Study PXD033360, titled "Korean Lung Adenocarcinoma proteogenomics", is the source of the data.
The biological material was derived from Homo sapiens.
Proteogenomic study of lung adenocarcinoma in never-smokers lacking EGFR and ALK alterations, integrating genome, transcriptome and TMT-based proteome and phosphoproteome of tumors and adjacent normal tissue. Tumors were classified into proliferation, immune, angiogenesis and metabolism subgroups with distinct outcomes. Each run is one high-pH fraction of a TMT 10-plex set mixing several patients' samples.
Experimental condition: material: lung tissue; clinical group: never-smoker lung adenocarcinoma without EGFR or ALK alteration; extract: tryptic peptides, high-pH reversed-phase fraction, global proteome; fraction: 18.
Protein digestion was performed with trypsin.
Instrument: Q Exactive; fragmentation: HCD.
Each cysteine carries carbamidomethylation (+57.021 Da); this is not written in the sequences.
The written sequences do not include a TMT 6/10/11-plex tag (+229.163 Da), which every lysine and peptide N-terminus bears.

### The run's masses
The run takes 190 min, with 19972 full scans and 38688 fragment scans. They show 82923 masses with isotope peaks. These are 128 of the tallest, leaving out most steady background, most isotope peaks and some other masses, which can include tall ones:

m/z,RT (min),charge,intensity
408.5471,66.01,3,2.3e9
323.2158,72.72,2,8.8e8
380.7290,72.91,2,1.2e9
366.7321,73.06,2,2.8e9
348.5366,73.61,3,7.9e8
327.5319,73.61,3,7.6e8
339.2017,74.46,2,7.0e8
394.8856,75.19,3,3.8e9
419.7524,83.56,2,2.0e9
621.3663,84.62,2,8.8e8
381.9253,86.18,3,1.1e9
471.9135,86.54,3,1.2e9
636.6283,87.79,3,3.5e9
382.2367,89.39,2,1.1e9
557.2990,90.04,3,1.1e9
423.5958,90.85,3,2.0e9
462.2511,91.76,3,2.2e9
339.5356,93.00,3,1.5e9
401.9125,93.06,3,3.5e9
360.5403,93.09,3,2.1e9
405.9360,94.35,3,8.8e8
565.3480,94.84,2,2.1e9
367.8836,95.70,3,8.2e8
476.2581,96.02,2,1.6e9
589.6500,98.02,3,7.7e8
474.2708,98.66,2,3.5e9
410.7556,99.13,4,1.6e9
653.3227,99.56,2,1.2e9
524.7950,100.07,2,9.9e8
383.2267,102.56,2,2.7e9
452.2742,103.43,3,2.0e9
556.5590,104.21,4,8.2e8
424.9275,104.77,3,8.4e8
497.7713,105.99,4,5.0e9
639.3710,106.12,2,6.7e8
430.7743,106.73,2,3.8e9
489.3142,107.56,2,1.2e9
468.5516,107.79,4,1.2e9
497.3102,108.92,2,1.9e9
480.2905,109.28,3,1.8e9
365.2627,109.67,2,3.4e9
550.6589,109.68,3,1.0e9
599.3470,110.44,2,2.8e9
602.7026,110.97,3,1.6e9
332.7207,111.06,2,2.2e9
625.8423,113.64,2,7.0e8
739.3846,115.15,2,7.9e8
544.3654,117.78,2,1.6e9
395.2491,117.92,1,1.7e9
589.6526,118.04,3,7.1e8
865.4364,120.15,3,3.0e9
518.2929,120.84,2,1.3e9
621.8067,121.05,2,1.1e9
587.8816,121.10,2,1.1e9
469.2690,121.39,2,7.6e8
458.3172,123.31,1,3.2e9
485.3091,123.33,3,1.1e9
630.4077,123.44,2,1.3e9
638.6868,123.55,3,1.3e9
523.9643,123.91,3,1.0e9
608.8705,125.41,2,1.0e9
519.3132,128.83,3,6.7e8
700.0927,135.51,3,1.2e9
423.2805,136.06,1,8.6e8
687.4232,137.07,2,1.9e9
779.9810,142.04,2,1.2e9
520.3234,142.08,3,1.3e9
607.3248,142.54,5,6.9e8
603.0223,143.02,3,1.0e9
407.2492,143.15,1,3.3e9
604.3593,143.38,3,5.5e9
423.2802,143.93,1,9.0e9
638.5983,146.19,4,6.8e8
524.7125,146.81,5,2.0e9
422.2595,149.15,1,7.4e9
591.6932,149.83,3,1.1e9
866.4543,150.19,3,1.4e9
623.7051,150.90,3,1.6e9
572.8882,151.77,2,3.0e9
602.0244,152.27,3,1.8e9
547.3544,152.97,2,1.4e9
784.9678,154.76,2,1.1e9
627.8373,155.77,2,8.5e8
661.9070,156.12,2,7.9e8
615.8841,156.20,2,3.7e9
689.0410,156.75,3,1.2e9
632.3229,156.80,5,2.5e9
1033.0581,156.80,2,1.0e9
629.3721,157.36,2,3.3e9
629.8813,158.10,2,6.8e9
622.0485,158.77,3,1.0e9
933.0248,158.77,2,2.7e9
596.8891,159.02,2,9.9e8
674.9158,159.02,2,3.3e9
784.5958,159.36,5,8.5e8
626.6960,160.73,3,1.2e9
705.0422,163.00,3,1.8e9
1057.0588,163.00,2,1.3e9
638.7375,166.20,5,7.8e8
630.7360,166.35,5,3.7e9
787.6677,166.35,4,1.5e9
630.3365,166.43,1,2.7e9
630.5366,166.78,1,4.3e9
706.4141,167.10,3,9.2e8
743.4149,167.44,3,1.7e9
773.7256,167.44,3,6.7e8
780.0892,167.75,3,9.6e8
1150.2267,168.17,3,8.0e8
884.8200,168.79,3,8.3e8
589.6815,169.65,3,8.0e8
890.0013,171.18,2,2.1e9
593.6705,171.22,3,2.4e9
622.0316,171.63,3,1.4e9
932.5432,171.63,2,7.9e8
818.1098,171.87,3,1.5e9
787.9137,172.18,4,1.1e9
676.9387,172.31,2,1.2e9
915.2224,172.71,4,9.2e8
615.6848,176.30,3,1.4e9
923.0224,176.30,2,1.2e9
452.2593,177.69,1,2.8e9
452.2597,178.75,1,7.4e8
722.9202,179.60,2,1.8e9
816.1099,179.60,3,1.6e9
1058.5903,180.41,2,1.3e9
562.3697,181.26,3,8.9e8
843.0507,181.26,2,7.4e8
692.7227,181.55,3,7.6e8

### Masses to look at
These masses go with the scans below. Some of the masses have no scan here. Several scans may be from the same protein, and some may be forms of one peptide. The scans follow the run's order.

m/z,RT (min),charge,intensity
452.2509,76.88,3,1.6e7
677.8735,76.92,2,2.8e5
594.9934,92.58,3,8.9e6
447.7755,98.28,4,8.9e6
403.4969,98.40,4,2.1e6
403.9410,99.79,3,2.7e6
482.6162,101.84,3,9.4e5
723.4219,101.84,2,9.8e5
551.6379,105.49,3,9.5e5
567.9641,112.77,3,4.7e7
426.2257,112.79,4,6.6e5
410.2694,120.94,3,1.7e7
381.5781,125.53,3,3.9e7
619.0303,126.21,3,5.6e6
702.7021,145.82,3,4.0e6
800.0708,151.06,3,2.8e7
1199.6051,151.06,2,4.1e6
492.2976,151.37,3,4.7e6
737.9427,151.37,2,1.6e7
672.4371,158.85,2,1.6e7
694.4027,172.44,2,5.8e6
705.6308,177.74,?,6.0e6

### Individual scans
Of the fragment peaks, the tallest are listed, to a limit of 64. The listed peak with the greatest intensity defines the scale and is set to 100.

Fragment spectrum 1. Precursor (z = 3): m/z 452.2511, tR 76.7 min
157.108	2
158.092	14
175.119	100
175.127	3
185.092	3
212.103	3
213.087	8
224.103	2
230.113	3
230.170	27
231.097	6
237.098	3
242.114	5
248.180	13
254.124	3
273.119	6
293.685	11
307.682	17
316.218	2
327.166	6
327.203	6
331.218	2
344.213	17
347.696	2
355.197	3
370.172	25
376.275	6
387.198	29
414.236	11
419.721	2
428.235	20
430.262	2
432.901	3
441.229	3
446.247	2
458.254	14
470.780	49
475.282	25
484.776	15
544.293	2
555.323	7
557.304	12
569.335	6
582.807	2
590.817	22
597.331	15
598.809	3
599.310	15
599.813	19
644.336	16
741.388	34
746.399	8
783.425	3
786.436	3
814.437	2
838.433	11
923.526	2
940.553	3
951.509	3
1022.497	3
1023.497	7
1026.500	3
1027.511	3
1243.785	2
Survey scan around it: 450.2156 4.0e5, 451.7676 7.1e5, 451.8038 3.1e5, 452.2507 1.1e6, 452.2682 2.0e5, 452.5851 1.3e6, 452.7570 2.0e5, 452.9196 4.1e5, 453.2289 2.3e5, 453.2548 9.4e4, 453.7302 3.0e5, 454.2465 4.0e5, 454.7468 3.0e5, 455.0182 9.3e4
Putative peptide: NNRPSGIPDR - very strong
Protein: Immunoglobulin lambda variable 3-19 (IGLV3-19, P01714)
Peak identities: {"y1": 175.119, "y3": 387.198, "y5": 557.304, "y6": 644.336, "y7": 741.388, "b1": 344.213, "b2": 458.254, "b3^2": 307.682, "b6^2": 428.235, "b7^2": 484.776, "b9^2": 590.817, "y1-18": 157.108, "y1-17": 158.092, "y2-17": 273.119, "y3-17": 370.172, "b2-17": 441.229, "b3-17": 597.331, "b4-17^2": 347.696, "b6-17": 838.433, "b6-17^2": 419.721, "a1": 316.218, "a2": 430.262, "p-18^3": 446.247, "int(PS)": 185.092, "int(PD)": 213.087, "int(PSG-18)": 224.103, "int(PSG)": 242.114, "int(PSGI)": 355.197, "whole tag": 230.170}

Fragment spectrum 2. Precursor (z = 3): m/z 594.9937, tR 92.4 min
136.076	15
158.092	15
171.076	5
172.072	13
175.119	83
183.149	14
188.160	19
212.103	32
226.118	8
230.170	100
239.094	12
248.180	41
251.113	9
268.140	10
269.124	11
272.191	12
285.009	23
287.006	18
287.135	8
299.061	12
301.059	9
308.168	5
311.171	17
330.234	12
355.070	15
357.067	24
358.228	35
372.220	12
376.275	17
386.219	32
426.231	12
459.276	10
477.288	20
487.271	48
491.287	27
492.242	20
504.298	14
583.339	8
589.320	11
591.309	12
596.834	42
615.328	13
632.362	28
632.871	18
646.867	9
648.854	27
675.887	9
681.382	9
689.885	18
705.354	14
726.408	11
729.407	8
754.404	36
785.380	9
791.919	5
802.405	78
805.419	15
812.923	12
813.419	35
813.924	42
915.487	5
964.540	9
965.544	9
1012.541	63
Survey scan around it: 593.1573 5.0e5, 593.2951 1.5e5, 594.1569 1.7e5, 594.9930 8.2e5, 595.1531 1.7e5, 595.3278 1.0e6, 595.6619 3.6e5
Putative peptide: QEQRPLPNVSTER - very strong
Protein: Uncharacterized protein C1orf198 (C1orf198, Q9H425)
Peak identities: {"y1": 175.119, "y4": 492.242, "y5": 591.309, "y6": 705.354, "y7": 802.405, "y8": 915.487, "y9": 1012.541, "y11^2": 648.854, "b1": 358.228, "b2": 487.271, "b3": 615.328, "b4^2": 386.219, "b6^2": 491.287, "b8^2": 596.834, "b10^2": 689.885, "y1-17": 158.092, "y2-17": 287.135, "y7-17": 785.380, "b4-17": 754.404, "b5-17^2": 426.231, "b6-17": 964.540, "a1": 330.234, "a2": 459.276, "p-17^3": 589.320, "int(PN)": 212.103, "int(PNV)": 311.171, "whole tag": 230.170, "b6-17 M+1": 965.544}

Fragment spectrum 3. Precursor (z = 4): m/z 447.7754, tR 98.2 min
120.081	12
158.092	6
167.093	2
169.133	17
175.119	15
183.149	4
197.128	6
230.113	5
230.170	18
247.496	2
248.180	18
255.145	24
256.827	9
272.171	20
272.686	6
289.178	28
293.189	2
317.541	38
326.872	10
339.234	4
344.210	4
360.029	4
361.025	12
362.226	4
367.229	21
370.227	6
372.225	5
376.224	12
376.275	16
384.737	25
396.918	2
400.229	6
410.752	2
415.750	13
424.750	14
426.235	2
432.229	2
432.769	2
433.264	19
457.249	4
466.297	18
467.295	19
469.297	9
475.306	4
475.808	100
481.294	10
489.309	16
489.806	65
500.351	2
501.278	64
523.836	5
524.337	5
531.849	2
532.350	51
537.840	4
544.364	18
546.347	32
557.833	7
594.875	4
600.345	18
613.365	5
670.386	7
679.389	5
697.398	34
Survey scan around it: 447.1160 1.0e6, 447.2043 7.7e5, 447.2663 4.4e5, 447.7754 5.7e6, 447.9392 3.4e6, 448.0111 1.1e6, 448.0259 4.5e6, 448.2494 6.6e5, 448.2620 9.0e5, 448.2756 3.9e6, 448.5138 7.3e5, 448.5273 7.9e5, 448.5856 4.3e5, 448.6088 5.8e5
Putative peptide: RRPEPIIPVTQPR - very strong
Protein: Symplekin (SYMPK, Q92797)
Peak identities: {"y1": 175.119, "y2": 272.171, "y3": 400.229, "y4": 501.278, "y5": 600.345, "y6": 697.398, "b4^2": 384.737, "b4^3": 256.827, "b5^2": 433.264, "b5^3": 289.178, "b6^2": 489.806, "b6^3": 326.872, "b7^2": 546.347, "b8^2": 594.875, "b8^3": 396.918, "y1-17": 158.092, "y2-17": 255.145, "y6-18": 679.389, "b4-17^2": 376.224, "b5-17^2": 424.750, "b6-17^2": 481.294, "int(PV-28)": 169.133, "int(PV)": 197.128, "int(TQ)": 230.113, "int(PVTQ)": 426.235, "whole tag": 230.170}

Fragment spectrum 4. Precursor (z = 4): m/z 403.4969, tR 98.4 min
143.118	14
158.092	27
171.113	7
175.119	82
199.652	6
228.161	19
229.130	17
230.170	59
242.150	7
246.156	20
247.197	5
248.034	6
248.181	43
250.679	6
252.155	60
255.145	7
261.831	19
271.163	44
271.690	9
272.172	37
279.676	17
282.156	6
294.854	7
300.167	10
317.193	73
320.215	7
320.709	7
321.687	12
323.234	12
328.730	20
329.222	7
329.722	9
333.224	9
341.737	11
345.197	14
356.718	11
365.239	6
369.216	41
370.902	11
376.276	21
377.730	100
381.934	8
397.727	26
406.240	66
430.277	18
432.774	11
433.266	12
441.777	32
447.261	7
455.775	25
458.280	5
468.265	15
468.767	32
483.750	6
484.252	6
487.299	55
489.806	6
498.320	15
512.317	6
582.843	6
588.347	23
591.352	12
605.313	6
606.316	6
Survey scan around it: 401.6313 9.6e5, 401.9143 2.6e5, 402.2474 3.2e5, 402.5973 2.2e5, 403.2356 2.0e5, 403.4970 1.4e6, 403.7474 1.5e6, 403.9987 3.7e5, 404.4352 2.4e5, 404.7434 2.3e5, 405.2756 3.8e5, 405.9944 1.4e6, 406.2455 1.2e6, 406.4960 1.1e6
Putative peptide: RRPN[Deamidated]GVITGLAAR - strong
Protein: UAP56-interacting factor (FYTTD1, Q96QD9)
Peak identities: {"y1": 175.119, "y2": 246.156, "y3": 317.193, "y4": 430.277, "y5": 487.299, "y6": 588.347, "b2^2": 271.690, "b3^2": 320.215, "b4^2": 377.730, "b4^3": 252.155, "b5^2": 406.240, "b5^3": 271.163, "b6^2": 455.775, "b7^2": 512.317, "b9^2": 591.352, "y1-17": 158.092, "y2-17": 229.130, "y3-17": 300.167, "b4-17^2": 369.216, "b5-17^2": 397.727, "b6-17^2": 447.261, "b9-17^2": 582.843, "int(GL-28)": 143.118, "int(GL)": 171.113, "int(GLA)": 242.150, "whole tag": 230.170}

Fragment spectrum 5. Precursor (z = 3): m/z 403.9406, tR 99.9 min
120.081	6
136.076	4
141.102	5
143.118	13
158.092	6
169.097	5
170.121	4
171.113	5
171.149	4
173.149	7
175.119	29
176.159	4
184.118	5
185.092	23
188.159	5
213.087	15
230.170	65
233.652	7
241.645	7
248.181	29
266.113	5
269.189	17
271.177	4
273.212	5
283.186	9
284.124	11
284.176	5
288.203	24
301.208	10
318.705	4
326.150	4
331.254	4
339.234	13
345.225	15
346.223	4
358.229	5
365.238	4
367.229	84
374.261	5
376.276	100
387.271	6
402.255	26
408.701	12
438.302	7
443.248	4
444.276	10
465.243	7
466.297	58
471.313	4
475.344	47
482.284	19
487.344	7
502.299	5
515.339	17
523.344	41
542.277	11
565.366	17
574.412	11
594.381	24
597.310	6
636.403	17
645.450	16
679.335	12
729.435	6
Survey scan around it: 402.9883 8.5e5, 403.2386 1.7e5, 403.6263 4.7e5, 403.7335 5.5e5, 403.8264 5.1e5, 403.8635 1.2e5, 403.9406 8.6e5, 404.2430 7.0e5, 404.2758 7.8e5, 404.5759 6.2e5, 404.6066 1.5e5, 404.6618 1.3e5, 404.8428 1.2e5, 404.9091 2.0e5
Putative peptide: HVVAVVK - very strong
Protein: DDB1- and CUL4-associated factor 13 (DCAF13, Q9NV06)
Peak identities: {"y1": 376.276, "y2": 475.344, "y3": 574.412, "y4": 645.450, "b1": 367.229, "b1^2": 184.118, "b2": 466.297, "b2^2": 233.652, "b3": 565.366, "b3^2": 283.186, "b4": 636.403, "b4^2": 318.705, "a1": 339.234, "a2": 438.302, "int(VA-28)": 143.118, "int(VA)": 171.113, "whole tag": 230.170}
Probably mixed in: ATLVDHGIR/3 at m/z 404.24, with y1 175.119, y2 288.203, y3 345.225, b2 402.255, y4 482.284, b3 515.339, y5 597.310, b5 729.435

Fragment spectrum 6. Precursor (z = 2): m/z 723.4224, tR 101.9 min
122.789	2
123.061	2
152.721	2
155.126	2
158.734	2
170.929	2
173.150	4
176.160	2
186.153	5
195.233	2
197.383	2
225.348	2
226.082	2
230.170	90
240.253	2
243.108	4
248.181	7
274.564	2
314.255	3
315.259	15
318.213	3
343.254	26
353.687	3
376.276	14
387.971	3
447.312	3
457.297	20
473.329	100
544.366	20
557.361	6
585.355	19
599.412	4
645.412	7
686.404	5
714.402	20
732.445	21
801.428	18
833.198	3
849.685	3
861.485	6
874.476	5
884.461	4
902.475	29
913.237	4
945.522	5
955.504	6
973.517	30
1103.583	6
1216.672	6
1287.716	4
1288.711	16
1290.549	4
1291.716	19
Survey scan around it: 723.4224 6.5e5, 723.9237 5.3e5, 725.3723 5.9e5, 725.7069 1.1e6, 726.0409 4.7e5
Putative peptide: LNQESTAPK - very strong
Protein: Mediator of DNA damage checkpoint protein 1 (MDC1, Q14676)
Peak identities: {"y1": 376.276, "y2": 473.329, "y3": 544.366, "y4": 645.412, "y5": 732.445, "y6": 861.485, "y8": 1103.583, "b1": 343.254, "b2": 457.297, "b3": 585.355, "b4": 714.402, "b5": 801.428, "b6": 902.475, "b7": 973.517, "b6-18": 884.461, "b7-18": 955.504, "a1": 315.259, "a3": 557.361, "a4": 686.404, "a7": 945.522, "int(NQ)": 243.108, "whole tag": 230.170}

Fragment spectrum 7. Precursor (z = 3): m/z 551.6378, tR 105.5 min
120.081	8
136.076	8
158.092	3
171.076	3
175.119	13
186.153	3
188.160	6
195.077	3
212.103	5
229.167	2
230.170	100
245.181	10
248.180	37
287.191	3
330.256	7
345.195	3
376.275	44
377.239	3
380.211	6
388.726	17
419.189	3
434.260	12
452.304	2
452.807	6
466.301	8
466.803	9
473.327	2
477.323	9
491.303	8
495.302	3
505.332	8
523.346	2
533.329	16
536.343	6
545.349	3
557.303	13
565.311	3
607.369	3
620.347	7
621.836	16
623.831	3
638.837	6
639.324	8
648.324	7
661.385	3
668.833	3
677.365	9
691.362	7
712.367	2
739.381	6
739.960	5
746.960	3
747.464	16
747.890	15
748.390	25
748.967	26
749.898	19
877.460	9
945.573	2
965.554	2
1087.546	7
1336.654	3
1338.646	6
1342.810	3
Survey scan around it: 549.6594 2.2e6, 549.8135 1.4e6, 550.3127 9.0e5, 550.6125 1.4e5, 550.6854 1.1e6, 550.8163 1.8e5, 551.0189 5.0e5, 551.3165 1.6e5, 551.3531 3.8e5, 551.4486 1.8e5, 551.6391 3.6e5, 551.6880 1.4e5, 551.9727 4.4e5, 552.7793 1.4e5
Putative peptide: FGVQTDRQ[Deamidated]DK - very strong
Protein: Src substrate cortactin (CTTN, Q14247)
Peak identities: {"y1": 376.275, "y2": 491.303, "y3": 620.347, "y4^2": 388.726, "y9^2": 638.837, "b1": 377.239, "b2": 434.260, "b3": 533.329, "b4": 661.385, "b6": 877.460, "b9^2": 639.324, "y4-17^2": 380.211, "a3": 505.332, "imm F": 120.081, "whole tag": 230.170}

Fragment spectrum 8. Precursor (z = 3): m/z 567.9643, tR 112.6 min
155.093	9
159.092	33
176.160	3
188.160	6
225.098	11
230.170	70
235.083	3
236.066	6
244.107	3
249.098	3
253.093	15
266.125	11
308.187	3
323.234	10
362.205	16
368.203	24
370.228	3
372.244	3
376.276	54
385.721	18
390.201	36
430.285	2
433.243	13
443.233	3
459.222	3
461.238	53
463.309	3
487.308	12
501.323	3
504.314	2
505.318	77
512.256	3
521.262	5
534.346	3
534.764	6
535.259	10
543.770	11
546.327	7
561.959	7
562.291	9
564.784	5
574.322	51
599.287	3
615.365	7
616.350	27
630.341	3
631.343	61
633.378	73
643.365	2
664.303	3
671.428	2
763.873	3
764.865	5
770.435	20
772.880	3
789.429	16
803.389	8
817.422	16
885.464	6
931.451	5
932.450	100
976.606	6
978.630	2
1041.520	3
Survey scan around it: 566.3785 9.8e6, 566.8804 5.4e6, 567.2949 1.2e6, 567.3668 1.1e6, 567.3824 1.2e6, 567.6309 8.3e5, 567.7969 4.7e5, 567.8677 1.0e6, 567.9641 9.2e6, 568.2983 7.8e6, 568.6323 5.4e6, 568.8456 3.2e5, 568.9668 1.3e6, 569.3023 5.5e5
Putative peptide: CALGWDHQEK - very strong
Protein: Src substrate cortactin (CTTN, Q14247)
Peak identities: {"y1": 376.276, "y2": 505.318, "y3": 633.378, "y4": 770.435, "y4^2": 385.721, "y5": 885.464, "y5^2": 443.233, "y7^2": 564.784, "b1": 390.201, "b2": 461.238, "b3": 574.322, "b4": 631.343, "b5": 817.422, "b6": 932.450, "b7^2": 535.259, "b8^2": 599.287, "y2-18": 487.308, "y3-18": 615.365, "y3-17": 616.350, "y3-18^2": 308.187, "a1": 362.205, "a2": 433.243, "a3": 546.327, "a5": 789.429, "p-18^3": 561.959, "p-17^3": 562.291, "int(DH-28)": 225.098, "int(GW)": 244.107, "int(DH)": 253.093, "int(HQ)": 266.125, "imm W": 159.092, "whole tag": 230.170}

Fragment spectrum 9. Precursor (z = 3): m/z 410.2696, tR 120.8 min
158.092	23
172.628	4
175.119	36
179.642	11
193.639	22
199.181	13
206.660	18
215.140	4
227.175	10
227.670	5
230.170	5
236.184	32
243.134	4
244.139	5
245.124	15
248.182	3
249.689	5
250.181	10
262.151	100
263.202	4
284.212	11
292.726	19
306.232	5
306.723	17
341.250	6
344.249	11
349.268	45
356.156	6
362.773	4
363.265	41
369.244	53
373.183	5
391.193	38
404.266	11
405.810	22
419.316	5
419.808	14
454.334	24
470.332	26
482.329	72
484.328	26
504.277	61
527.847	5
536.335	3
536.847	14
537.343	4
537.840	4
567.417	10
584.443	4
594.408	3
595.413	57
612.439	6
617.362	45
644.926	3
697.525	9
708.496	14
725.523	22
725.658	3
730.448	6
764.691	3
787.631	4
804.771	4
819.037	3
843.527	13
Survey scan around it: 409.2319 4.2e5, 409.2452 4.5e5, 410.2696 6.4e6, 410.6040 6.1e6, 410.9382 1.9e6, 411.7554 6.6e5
Putative peptide: LRLIDTLR - moderate; RLLIDTLR - very weak
These differ by one swap of neighbours.
Protein: 26S proteasome non-ATPase regulatory subunit 12 (PSMD12, O00232), if the peptide is right
Peak identities for the leading candidate: {"y1": 175.119, "y4": 504.277, "y5": 617.362, "y6": 730.448, "b2^2": 250.181, "b3": 612.439, "b3^2": 306.723, "b4": 725.523, "b4^2": 363.265, "b7^2": 527.847, "y1-17": 158.092, "b2-17": 482.329, "b3-17": 595.413, "b4-17": 708.496, "a3": 584.443, "a4": 697.525, "p-18^3": 404.266, "whole tag": 230.170}

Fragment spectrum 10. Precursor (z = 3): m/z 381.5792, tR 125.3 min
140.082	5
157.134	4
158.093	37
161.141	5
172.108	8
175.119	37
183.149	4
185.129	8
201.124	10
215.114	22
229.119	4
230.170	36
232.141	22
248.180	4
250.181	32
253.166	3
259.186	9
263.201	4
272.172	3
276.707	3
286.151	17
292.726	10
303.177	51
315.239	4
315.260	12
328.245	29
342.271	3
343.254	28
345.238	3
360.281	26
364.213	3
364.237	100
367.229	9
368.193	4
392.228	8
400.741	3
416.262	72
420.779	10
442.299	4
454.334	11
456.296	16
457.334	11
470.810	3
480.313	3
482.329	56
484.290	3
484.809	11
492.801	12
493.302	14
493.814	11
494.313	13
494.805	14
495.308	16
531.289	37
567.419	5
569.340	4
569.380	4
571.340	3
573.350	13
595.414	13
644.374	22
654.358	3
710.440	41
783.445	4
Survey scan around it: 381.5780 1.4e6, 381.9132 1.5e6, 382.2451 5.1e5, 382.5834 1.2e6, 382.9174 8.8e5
Putative peptide: LRVELQR - very strong
Protein: Beta-1,4-galactosyltransferase 4 (B4GALT4, O60513) (or a close relative)
Peak identities: {"y1": 175.119, "y2": 303.177, "y3": 416.262, "y5": 644.374, "y6^2": 400.741, "b1": 343.254, "b2^2": 250.181, "b4^2": 364.237, "b5^2": 420.779, "b6^2": 484.809, "y1-17": 158.093, "y2-17": 286.151, "y6-17": 783.445, "y6-17^2": 392.228, "b2-17": 482.329, "b4-17": 710.440, "a1": 315.260, "int(VE-28)": 201.124, "int(VE)": 229.119, "whole tag": 230.170}

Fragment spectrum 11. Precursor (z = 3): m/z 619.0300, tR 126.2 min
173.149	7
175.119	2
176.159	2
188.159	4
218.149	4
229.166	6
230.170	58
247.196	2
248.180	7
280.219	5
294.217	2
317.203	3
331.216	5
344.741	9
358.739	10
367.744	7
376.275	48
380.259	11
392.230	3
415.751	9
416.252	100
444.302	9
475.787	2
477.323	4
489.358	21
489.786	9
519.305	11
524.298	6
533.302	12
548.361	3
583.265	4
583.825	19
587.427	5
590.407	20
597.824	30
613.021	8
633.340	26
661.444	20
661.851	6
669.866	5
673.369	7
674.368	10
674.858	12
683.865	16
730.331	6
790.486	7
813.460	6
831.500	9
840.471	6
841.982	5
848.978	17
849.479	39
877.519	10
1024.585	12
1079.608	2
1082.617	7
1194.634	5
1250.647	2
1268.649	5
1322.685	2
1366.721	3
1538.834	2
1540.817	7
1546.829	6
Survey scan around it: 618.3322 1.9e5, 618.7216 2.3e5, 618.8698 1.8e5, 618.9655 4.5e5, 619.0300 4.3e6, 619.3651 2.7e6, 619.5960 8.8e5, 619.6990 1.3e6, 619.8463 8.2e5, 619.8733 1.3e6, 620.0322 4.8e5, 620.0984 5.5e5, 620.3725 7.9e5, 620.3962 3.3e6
Putative peptide: KEDFSEATLK - very strong
Protein: Quinone oxidoreductase PIG3 (TP53I3, Q53FA7)
Peak identities: {"y1": 376.275, "y2": 489.358, "y3": 590.407, "y4": 661.444, "y5": 790.486, "y6": 877.519, "y7": 1024.585, "y9": 1268.649, "b1": 587.427, "b1^2": 294.217, "b2^2": 358.739, "b3": 831.500, "b3^2": 416.252, "b4^2": 489.786, "b5^2": 533.302, "b6": 1194.634, "b6^2": 597.824, "b7^2": 633.340, "b8": 1366.721, "b8^2": 683.865, "y9-18": 1250.647, "b5-18^2": 524.298, "b8-18^2": 674.858, "p-18^3": 613.021, "whole tag": 230.170}

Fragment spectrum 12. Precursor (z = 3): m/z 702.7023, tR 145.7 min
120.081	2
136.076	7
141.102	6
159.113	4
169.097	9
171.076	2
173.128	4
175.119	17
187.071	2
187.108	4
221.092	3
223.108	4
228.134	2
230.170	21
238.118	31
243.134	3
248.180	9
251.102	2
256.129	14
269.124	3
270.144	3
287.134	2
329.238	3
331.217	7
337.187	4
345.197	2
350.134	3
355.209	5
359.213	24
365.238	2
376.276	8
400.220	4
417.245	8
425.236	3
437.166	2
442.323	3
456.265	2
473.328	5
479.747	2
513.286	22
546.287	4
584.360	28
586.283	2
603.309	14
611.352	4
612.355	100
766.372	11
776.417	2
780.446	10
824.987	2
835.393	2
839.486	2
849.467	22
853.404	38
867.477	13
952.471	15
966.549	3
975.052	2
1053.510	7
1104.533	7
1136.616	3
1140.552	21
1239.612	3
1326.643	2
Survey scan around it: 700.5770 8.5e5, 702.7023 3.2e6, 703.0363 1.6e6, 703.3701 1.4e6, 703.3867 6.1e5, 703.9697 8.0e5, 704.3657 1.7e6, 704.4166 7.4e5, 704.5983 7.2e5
Putative peptide: EPGVPASVSTVSYGELER - very strong
Protein: Isoform 2 of Myosin-14 (MYH14, Q7Z406-2)
Peak identities: {"y1": 175.119, "y3": 417.245, "y4": 546.287, "y5": 603.309, "y6": 766.372, "y7": 853.404, "y8": 952.471, "y10": 1140.552, "y11": 1239.612, "y12": 1326.643, "b1": 359.213, "b2": 456.265, "b3": 513.286, "b4": 612.355, "b6": 780.446, "b7": 867.477, "b8": 966.549, "y2-17": 287.134, "y3-17": 400.220, "y5-17": 586.283, "y7-18": 835.393, "b7-18": 849.467, "b10-18": 1136.616, "a1": 331.217, "a4": 584.360, "a7": 839.486, "int(PA-28)": 141.102, "int(SV-28)": 159.113, "int(PA)": 169.097, "int(GE)": 187.071, "int(SV)": 187.108, "int(YG)": 221.092, "int(SY-28)": 223.108, "int(PAS-18)": 238.118, "int(EL)": 243.134, "int(SY)": 251.102, "int(PAS)": 256.129, "int(YGE)": 350.134, "int(SYGE)": 437.166, "imm Y": 136.076, "whole tag": 230.170}

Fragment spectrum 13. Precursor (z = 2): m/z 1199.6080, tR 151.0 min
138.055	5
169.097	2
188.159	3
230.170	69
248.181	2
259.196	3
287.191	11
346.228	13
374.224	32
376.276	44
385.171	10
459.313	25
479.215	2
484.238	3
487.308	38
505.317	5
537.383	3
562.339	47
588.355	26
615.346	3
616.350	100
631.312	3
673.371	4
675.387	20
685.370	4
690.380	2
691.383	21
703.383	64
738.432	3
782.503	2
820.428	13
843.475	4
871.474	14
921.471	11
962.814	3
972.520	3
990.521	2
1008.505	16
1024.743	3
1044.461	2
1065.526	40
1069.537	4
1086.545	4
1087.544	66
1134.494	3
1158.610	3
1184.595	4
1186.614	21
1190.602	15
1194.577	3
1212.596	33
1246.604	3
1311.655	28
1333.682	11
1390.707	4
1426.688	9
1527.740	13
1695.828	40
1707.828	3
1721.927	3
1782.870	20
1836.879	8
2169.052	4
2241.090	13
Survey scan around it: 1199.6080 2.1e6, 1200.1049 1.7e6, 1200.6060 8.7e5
Putative peptide: GSLESPATDVFGSTEEGEK - very strong
Protein: 26S proteasome non-ATPase regulatory subunit 12 (PSMD12, O00232)
Peak identities: {"y1": 376.276, "y2": 505.317, "y3": 562.339, "y4": 691.383, "y5": 820.428, "y6": 921.471, "y7": 1008.505, "y8": 1065.526, "y9": 1212.596, "y10": 1311.655, "y11": 1426.688, "y12": 1527.740, "y14": 1695.828, "y15": 1782.870, "b1": 287.191, "b2": 374.224, "b3": 487.308, "b4": 616.350, "b5": 703.383, "b7": 871.474, "b8": 972.520, "b9": 1087.544, "b10": 1186.614, "b11": 1333.682, "b12": 1390.707, "b15": 1707.828, "b16": 1836.879, "y4-18": 673.371, "y9-18": 1194.577, "b5-18": 685.370, "b9-18": 1069.537, "a1": 259.196, "a2": 346.228, "a3": 459.313, "a4": 588.355, "a5": 675.387, "a7": 843.475, "p-18^2": 1190.602, "int(PA)": 169.097, "int(ESPA)": 385.171, "int(PATDV)": 484.238, "int(PATDVF)": 631.312, "whole tag": 230.170}

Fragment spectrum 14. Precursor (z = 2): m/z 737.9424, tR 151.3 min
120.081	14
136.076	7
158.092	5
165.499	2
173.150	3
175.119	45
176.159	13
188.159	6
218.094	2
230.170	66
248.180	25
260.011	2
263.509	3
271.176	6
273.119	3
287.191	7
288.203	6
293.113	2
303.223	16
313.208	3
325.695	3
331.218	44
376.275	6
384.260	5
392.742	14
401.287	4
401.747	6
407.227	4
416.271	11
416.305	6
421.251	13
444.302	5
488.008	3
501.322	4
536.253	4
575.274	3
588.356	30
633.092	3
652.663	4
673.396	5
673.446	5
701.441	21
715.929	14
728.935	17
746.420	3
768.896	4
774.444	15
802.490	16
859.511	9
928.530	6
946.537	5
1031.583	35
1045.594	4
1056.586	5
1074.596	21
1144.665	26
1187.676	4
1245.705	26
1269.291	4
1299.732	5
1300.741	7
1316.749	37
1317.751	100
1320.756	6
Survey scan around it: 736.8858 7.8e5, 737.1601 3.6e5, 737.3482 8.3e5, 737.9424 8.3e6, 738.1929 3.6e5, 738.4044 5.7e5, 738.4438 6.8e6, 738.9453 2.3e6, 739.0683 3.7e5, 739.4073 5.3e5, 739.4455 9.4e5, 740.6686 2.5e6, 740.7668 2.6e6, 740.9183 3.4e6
Putative peptide: TLGSLTGSQLLR - very strong
Protein: Epidermal growth factor receptor kinase substrate 8-like protein 3 (EPS8L3, Q8TE67)
Peak identities: {"y1": 175.119, "y2": 288.203, "y3": 401.287, "y6": 673.396, "y7": 774.444, "y10": 1031.583, "y11": 1144.665, "b1": 331.218, "b2": 444.302, "b3": 501.322, "b4": 588.356, "b5": 701.441, "b6": 802.490, "b7": 859.511, "b8": 946.537, "b9": 1074.596, "b10": 1187.676, "y1-17": 158.092, "y2-17": 271.176, "y3-17": 384.260, "b8-18": 928.530, "b9-18": 1056.586, "a1": 303.223, "a2": 416.305, "a5": 673.446, "p-18^2": 728.935, "int(GSQ)": 273.119, "whole tag": 230.170}

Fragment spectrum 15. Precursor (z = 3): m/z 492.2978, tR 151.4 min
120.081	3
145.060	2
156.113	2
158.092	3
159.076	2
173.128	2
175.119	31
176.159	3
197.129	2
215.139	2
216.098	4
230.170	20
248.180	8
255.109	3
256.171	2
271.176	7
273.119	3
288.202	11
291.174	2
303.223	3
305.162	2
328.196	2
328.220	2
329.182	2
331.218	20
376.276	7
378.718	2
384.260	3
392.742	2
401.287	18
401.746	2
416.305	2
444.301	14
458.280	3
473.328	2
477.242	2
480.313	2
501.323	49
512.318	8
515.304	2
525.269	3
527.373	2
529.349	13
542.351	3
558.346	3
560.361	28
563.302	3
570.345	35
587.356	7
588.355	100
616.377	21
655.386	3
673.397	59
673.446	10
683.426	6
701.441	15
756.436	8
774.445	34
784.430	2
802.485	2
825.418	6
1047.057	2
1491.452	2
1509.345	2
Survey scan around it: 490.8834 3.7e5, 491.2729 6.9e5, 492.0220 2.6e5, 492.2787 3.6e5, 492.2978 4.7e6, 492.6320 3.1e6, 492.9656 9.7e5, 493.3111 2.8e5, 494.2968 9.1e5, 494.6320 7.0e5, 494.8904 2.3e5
The same neutral mass as scan 14, in a different charge state and at about the same time. The peaks in common include scan 14's b4, b5, b6, y1, y2, y3, y6 and y7.
Putative peptide: TLGSLTGSQLLR - very strong
Protein: Epidermal growth factor receptor kinase substrate 8-like protein 3 (EPS8L3, Q8TE67)
Peak identities: {"y1": 175.119, "y2": 288.202, "y3": 401.287, "y4": 529.349, "y5": 616.377, "y6": 673.397, "y7": 774.445, "b1": 331.218, "b2": 444.301, "b3": 501.323, "b4": 588.355, "b5": 701.441, "b6": 802.485, "y1-17": 158.092, "y2-17": 271.176, "y3-17": 384.260, "y4-17": 512.318, "y6-18": 655.386, "y6-18^2": 328.196, "y7-18": 756.436, "y7-18^2": 378.718, "b4-18": 570.345, "b5-18": 683.426, "a1": 303.223, "a2": 416.305, "a3": 473.328, "a4": 560.361, "a5": 673.446, "int(GS)": 145.060, "int(TG)": 159.076, "int(LT-18)": 197.129, "int(LT)": 215.139, "int(SQ)": 216.098, "int(GSQ-18)": 255.109, "int(GSQ)": 273.119, "int(SQL)": 329.182, "whole tag": 230.170}

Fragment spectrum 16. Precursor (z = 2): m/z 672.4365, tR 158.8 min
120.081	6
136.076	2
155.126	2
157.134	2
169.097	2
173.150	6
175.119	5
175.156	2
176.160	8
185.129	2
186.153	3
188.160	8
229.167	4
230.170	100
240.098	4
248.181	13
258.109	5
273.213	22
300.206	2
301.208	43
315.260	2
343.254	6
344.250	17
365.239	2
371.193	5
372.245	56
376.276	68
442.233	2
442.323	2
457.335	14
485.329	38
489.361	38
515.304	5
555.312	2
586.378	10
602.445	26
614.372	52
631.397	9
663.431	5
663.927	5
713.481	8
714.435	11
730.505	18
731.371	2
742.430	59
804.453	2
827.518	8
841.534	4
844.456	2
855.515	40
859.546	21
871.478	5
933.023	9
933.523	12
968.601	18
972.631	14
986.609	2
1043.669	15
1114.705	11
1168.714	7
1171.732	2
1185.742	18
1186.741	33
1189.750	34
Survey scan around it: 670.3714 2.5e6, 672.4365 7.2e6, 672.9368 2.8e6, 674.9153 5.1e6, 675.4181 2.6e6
Putative peptide: AALEQLLK - very strong
Protein: Symplekin (SYMPK, Q92797)
Peak identities: {"y1": 376.276, "y2": 489.361, "y3": 602.445, "y4": 730.505, "y5": 859.546, "y6": 972.631, "y7": 1043.669, "b1": 301.208, "b2": 372.245, "b3": 485.329, "b4": 614.372, "b5": 742.430, "b6": 855.515, "b7": 968.601, "y4-17": 713.481, "y5-18": 841.534, "a1": 273.213, "a2": 344.250, "a3": 457.335, "a4": 586.378, "a5": 714.435, "a6": 827.518, "p-18^2": 663.431, "p-17^2": 663.927, "int(AL-28)": 157.134, "int(AL)": 185.129, "int(EQ-18)": 240.098, "int(EQ)": 258.109, "int(LEQ)": 371.193, "int(ALEQ)": 442.233, "whole tag": 230.170}

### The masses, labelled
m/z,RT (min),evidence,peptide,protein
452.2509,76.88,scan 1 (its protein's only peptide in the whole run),NNRPSGIPDR,IGLV3-19 (rests on one peptide)
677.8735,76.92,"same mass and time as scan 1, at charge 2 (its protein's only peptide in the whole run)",NNRPSGIPDR,IGLV3-19 (rests on one peptide)
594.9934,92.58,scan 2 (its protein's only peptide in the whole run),QEQRPLPNVSTER,C1orf198 (rests on one peptide)
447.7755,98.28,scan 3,RRPEPIIPVTQPR,SYMPK
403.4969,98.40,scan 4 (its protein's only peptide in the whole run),RRPN[Deamidated]GVITGLAAR,FYTTD1 (rests on one peptide)
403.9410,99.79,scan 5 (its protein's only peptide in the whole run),HVVAVVK,DCAF13 (rests on one peptide)
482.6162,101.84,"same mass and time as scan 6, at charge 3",LNQESTAPK,MDC1
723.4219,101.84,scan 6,LNQESTAPK,MDC1
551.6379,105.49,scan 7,FGVQTDRQ[Deamidated]DK,CTTN
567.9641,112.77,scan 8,CALGWDHQEK,CTTN
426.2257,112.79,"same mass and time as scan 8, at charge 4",CALGWDHQEK,CTTN
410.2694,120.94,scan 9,LRLIDTLR (uncertain),"PSMD12, if the peptide is right"
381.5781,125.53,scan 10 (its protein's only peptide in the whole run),LRVELQR,B4GALT4 (or a close relative) (rests on one peptide)
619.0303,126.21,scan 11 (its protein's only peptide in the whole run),KEDFSEATLK,TP53I3 (rests on one peptide)
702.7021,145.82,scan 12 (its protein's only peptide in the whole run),EPGVPASVSTVSYGELER,MYH14 (rests on one peptide)
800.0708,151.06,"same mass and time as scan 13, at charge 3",GSLESPATDVFGSTEEGEK,PSMD12
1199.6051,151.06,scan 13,GSLESPATDVFGSTEEGEK,PSMD12
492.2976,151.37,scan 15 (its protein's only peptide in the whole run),TLGSLTGSQLLR,EPS8L3 (rests on one peptide)
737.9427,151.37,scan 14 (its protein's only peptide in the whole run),TLGSLTGSQLLR,EPS8L3 (rests on one peptide)
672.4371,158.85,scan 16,AALEQLLK,SYMPK
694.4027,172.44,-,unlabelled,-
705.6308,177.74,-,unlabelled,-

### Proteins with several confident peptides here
- Scans 3 and 16: 2 peptides of Symplekin (SYMPK, Q92797). These scans cover residues 234-241 and 521-533 of its 1274 residues.
- Scans 7 and 8: 2 peptides of Src substrate cortactin (CTTN, Q14247). These scans cover residues 236-255 of its 550 residues.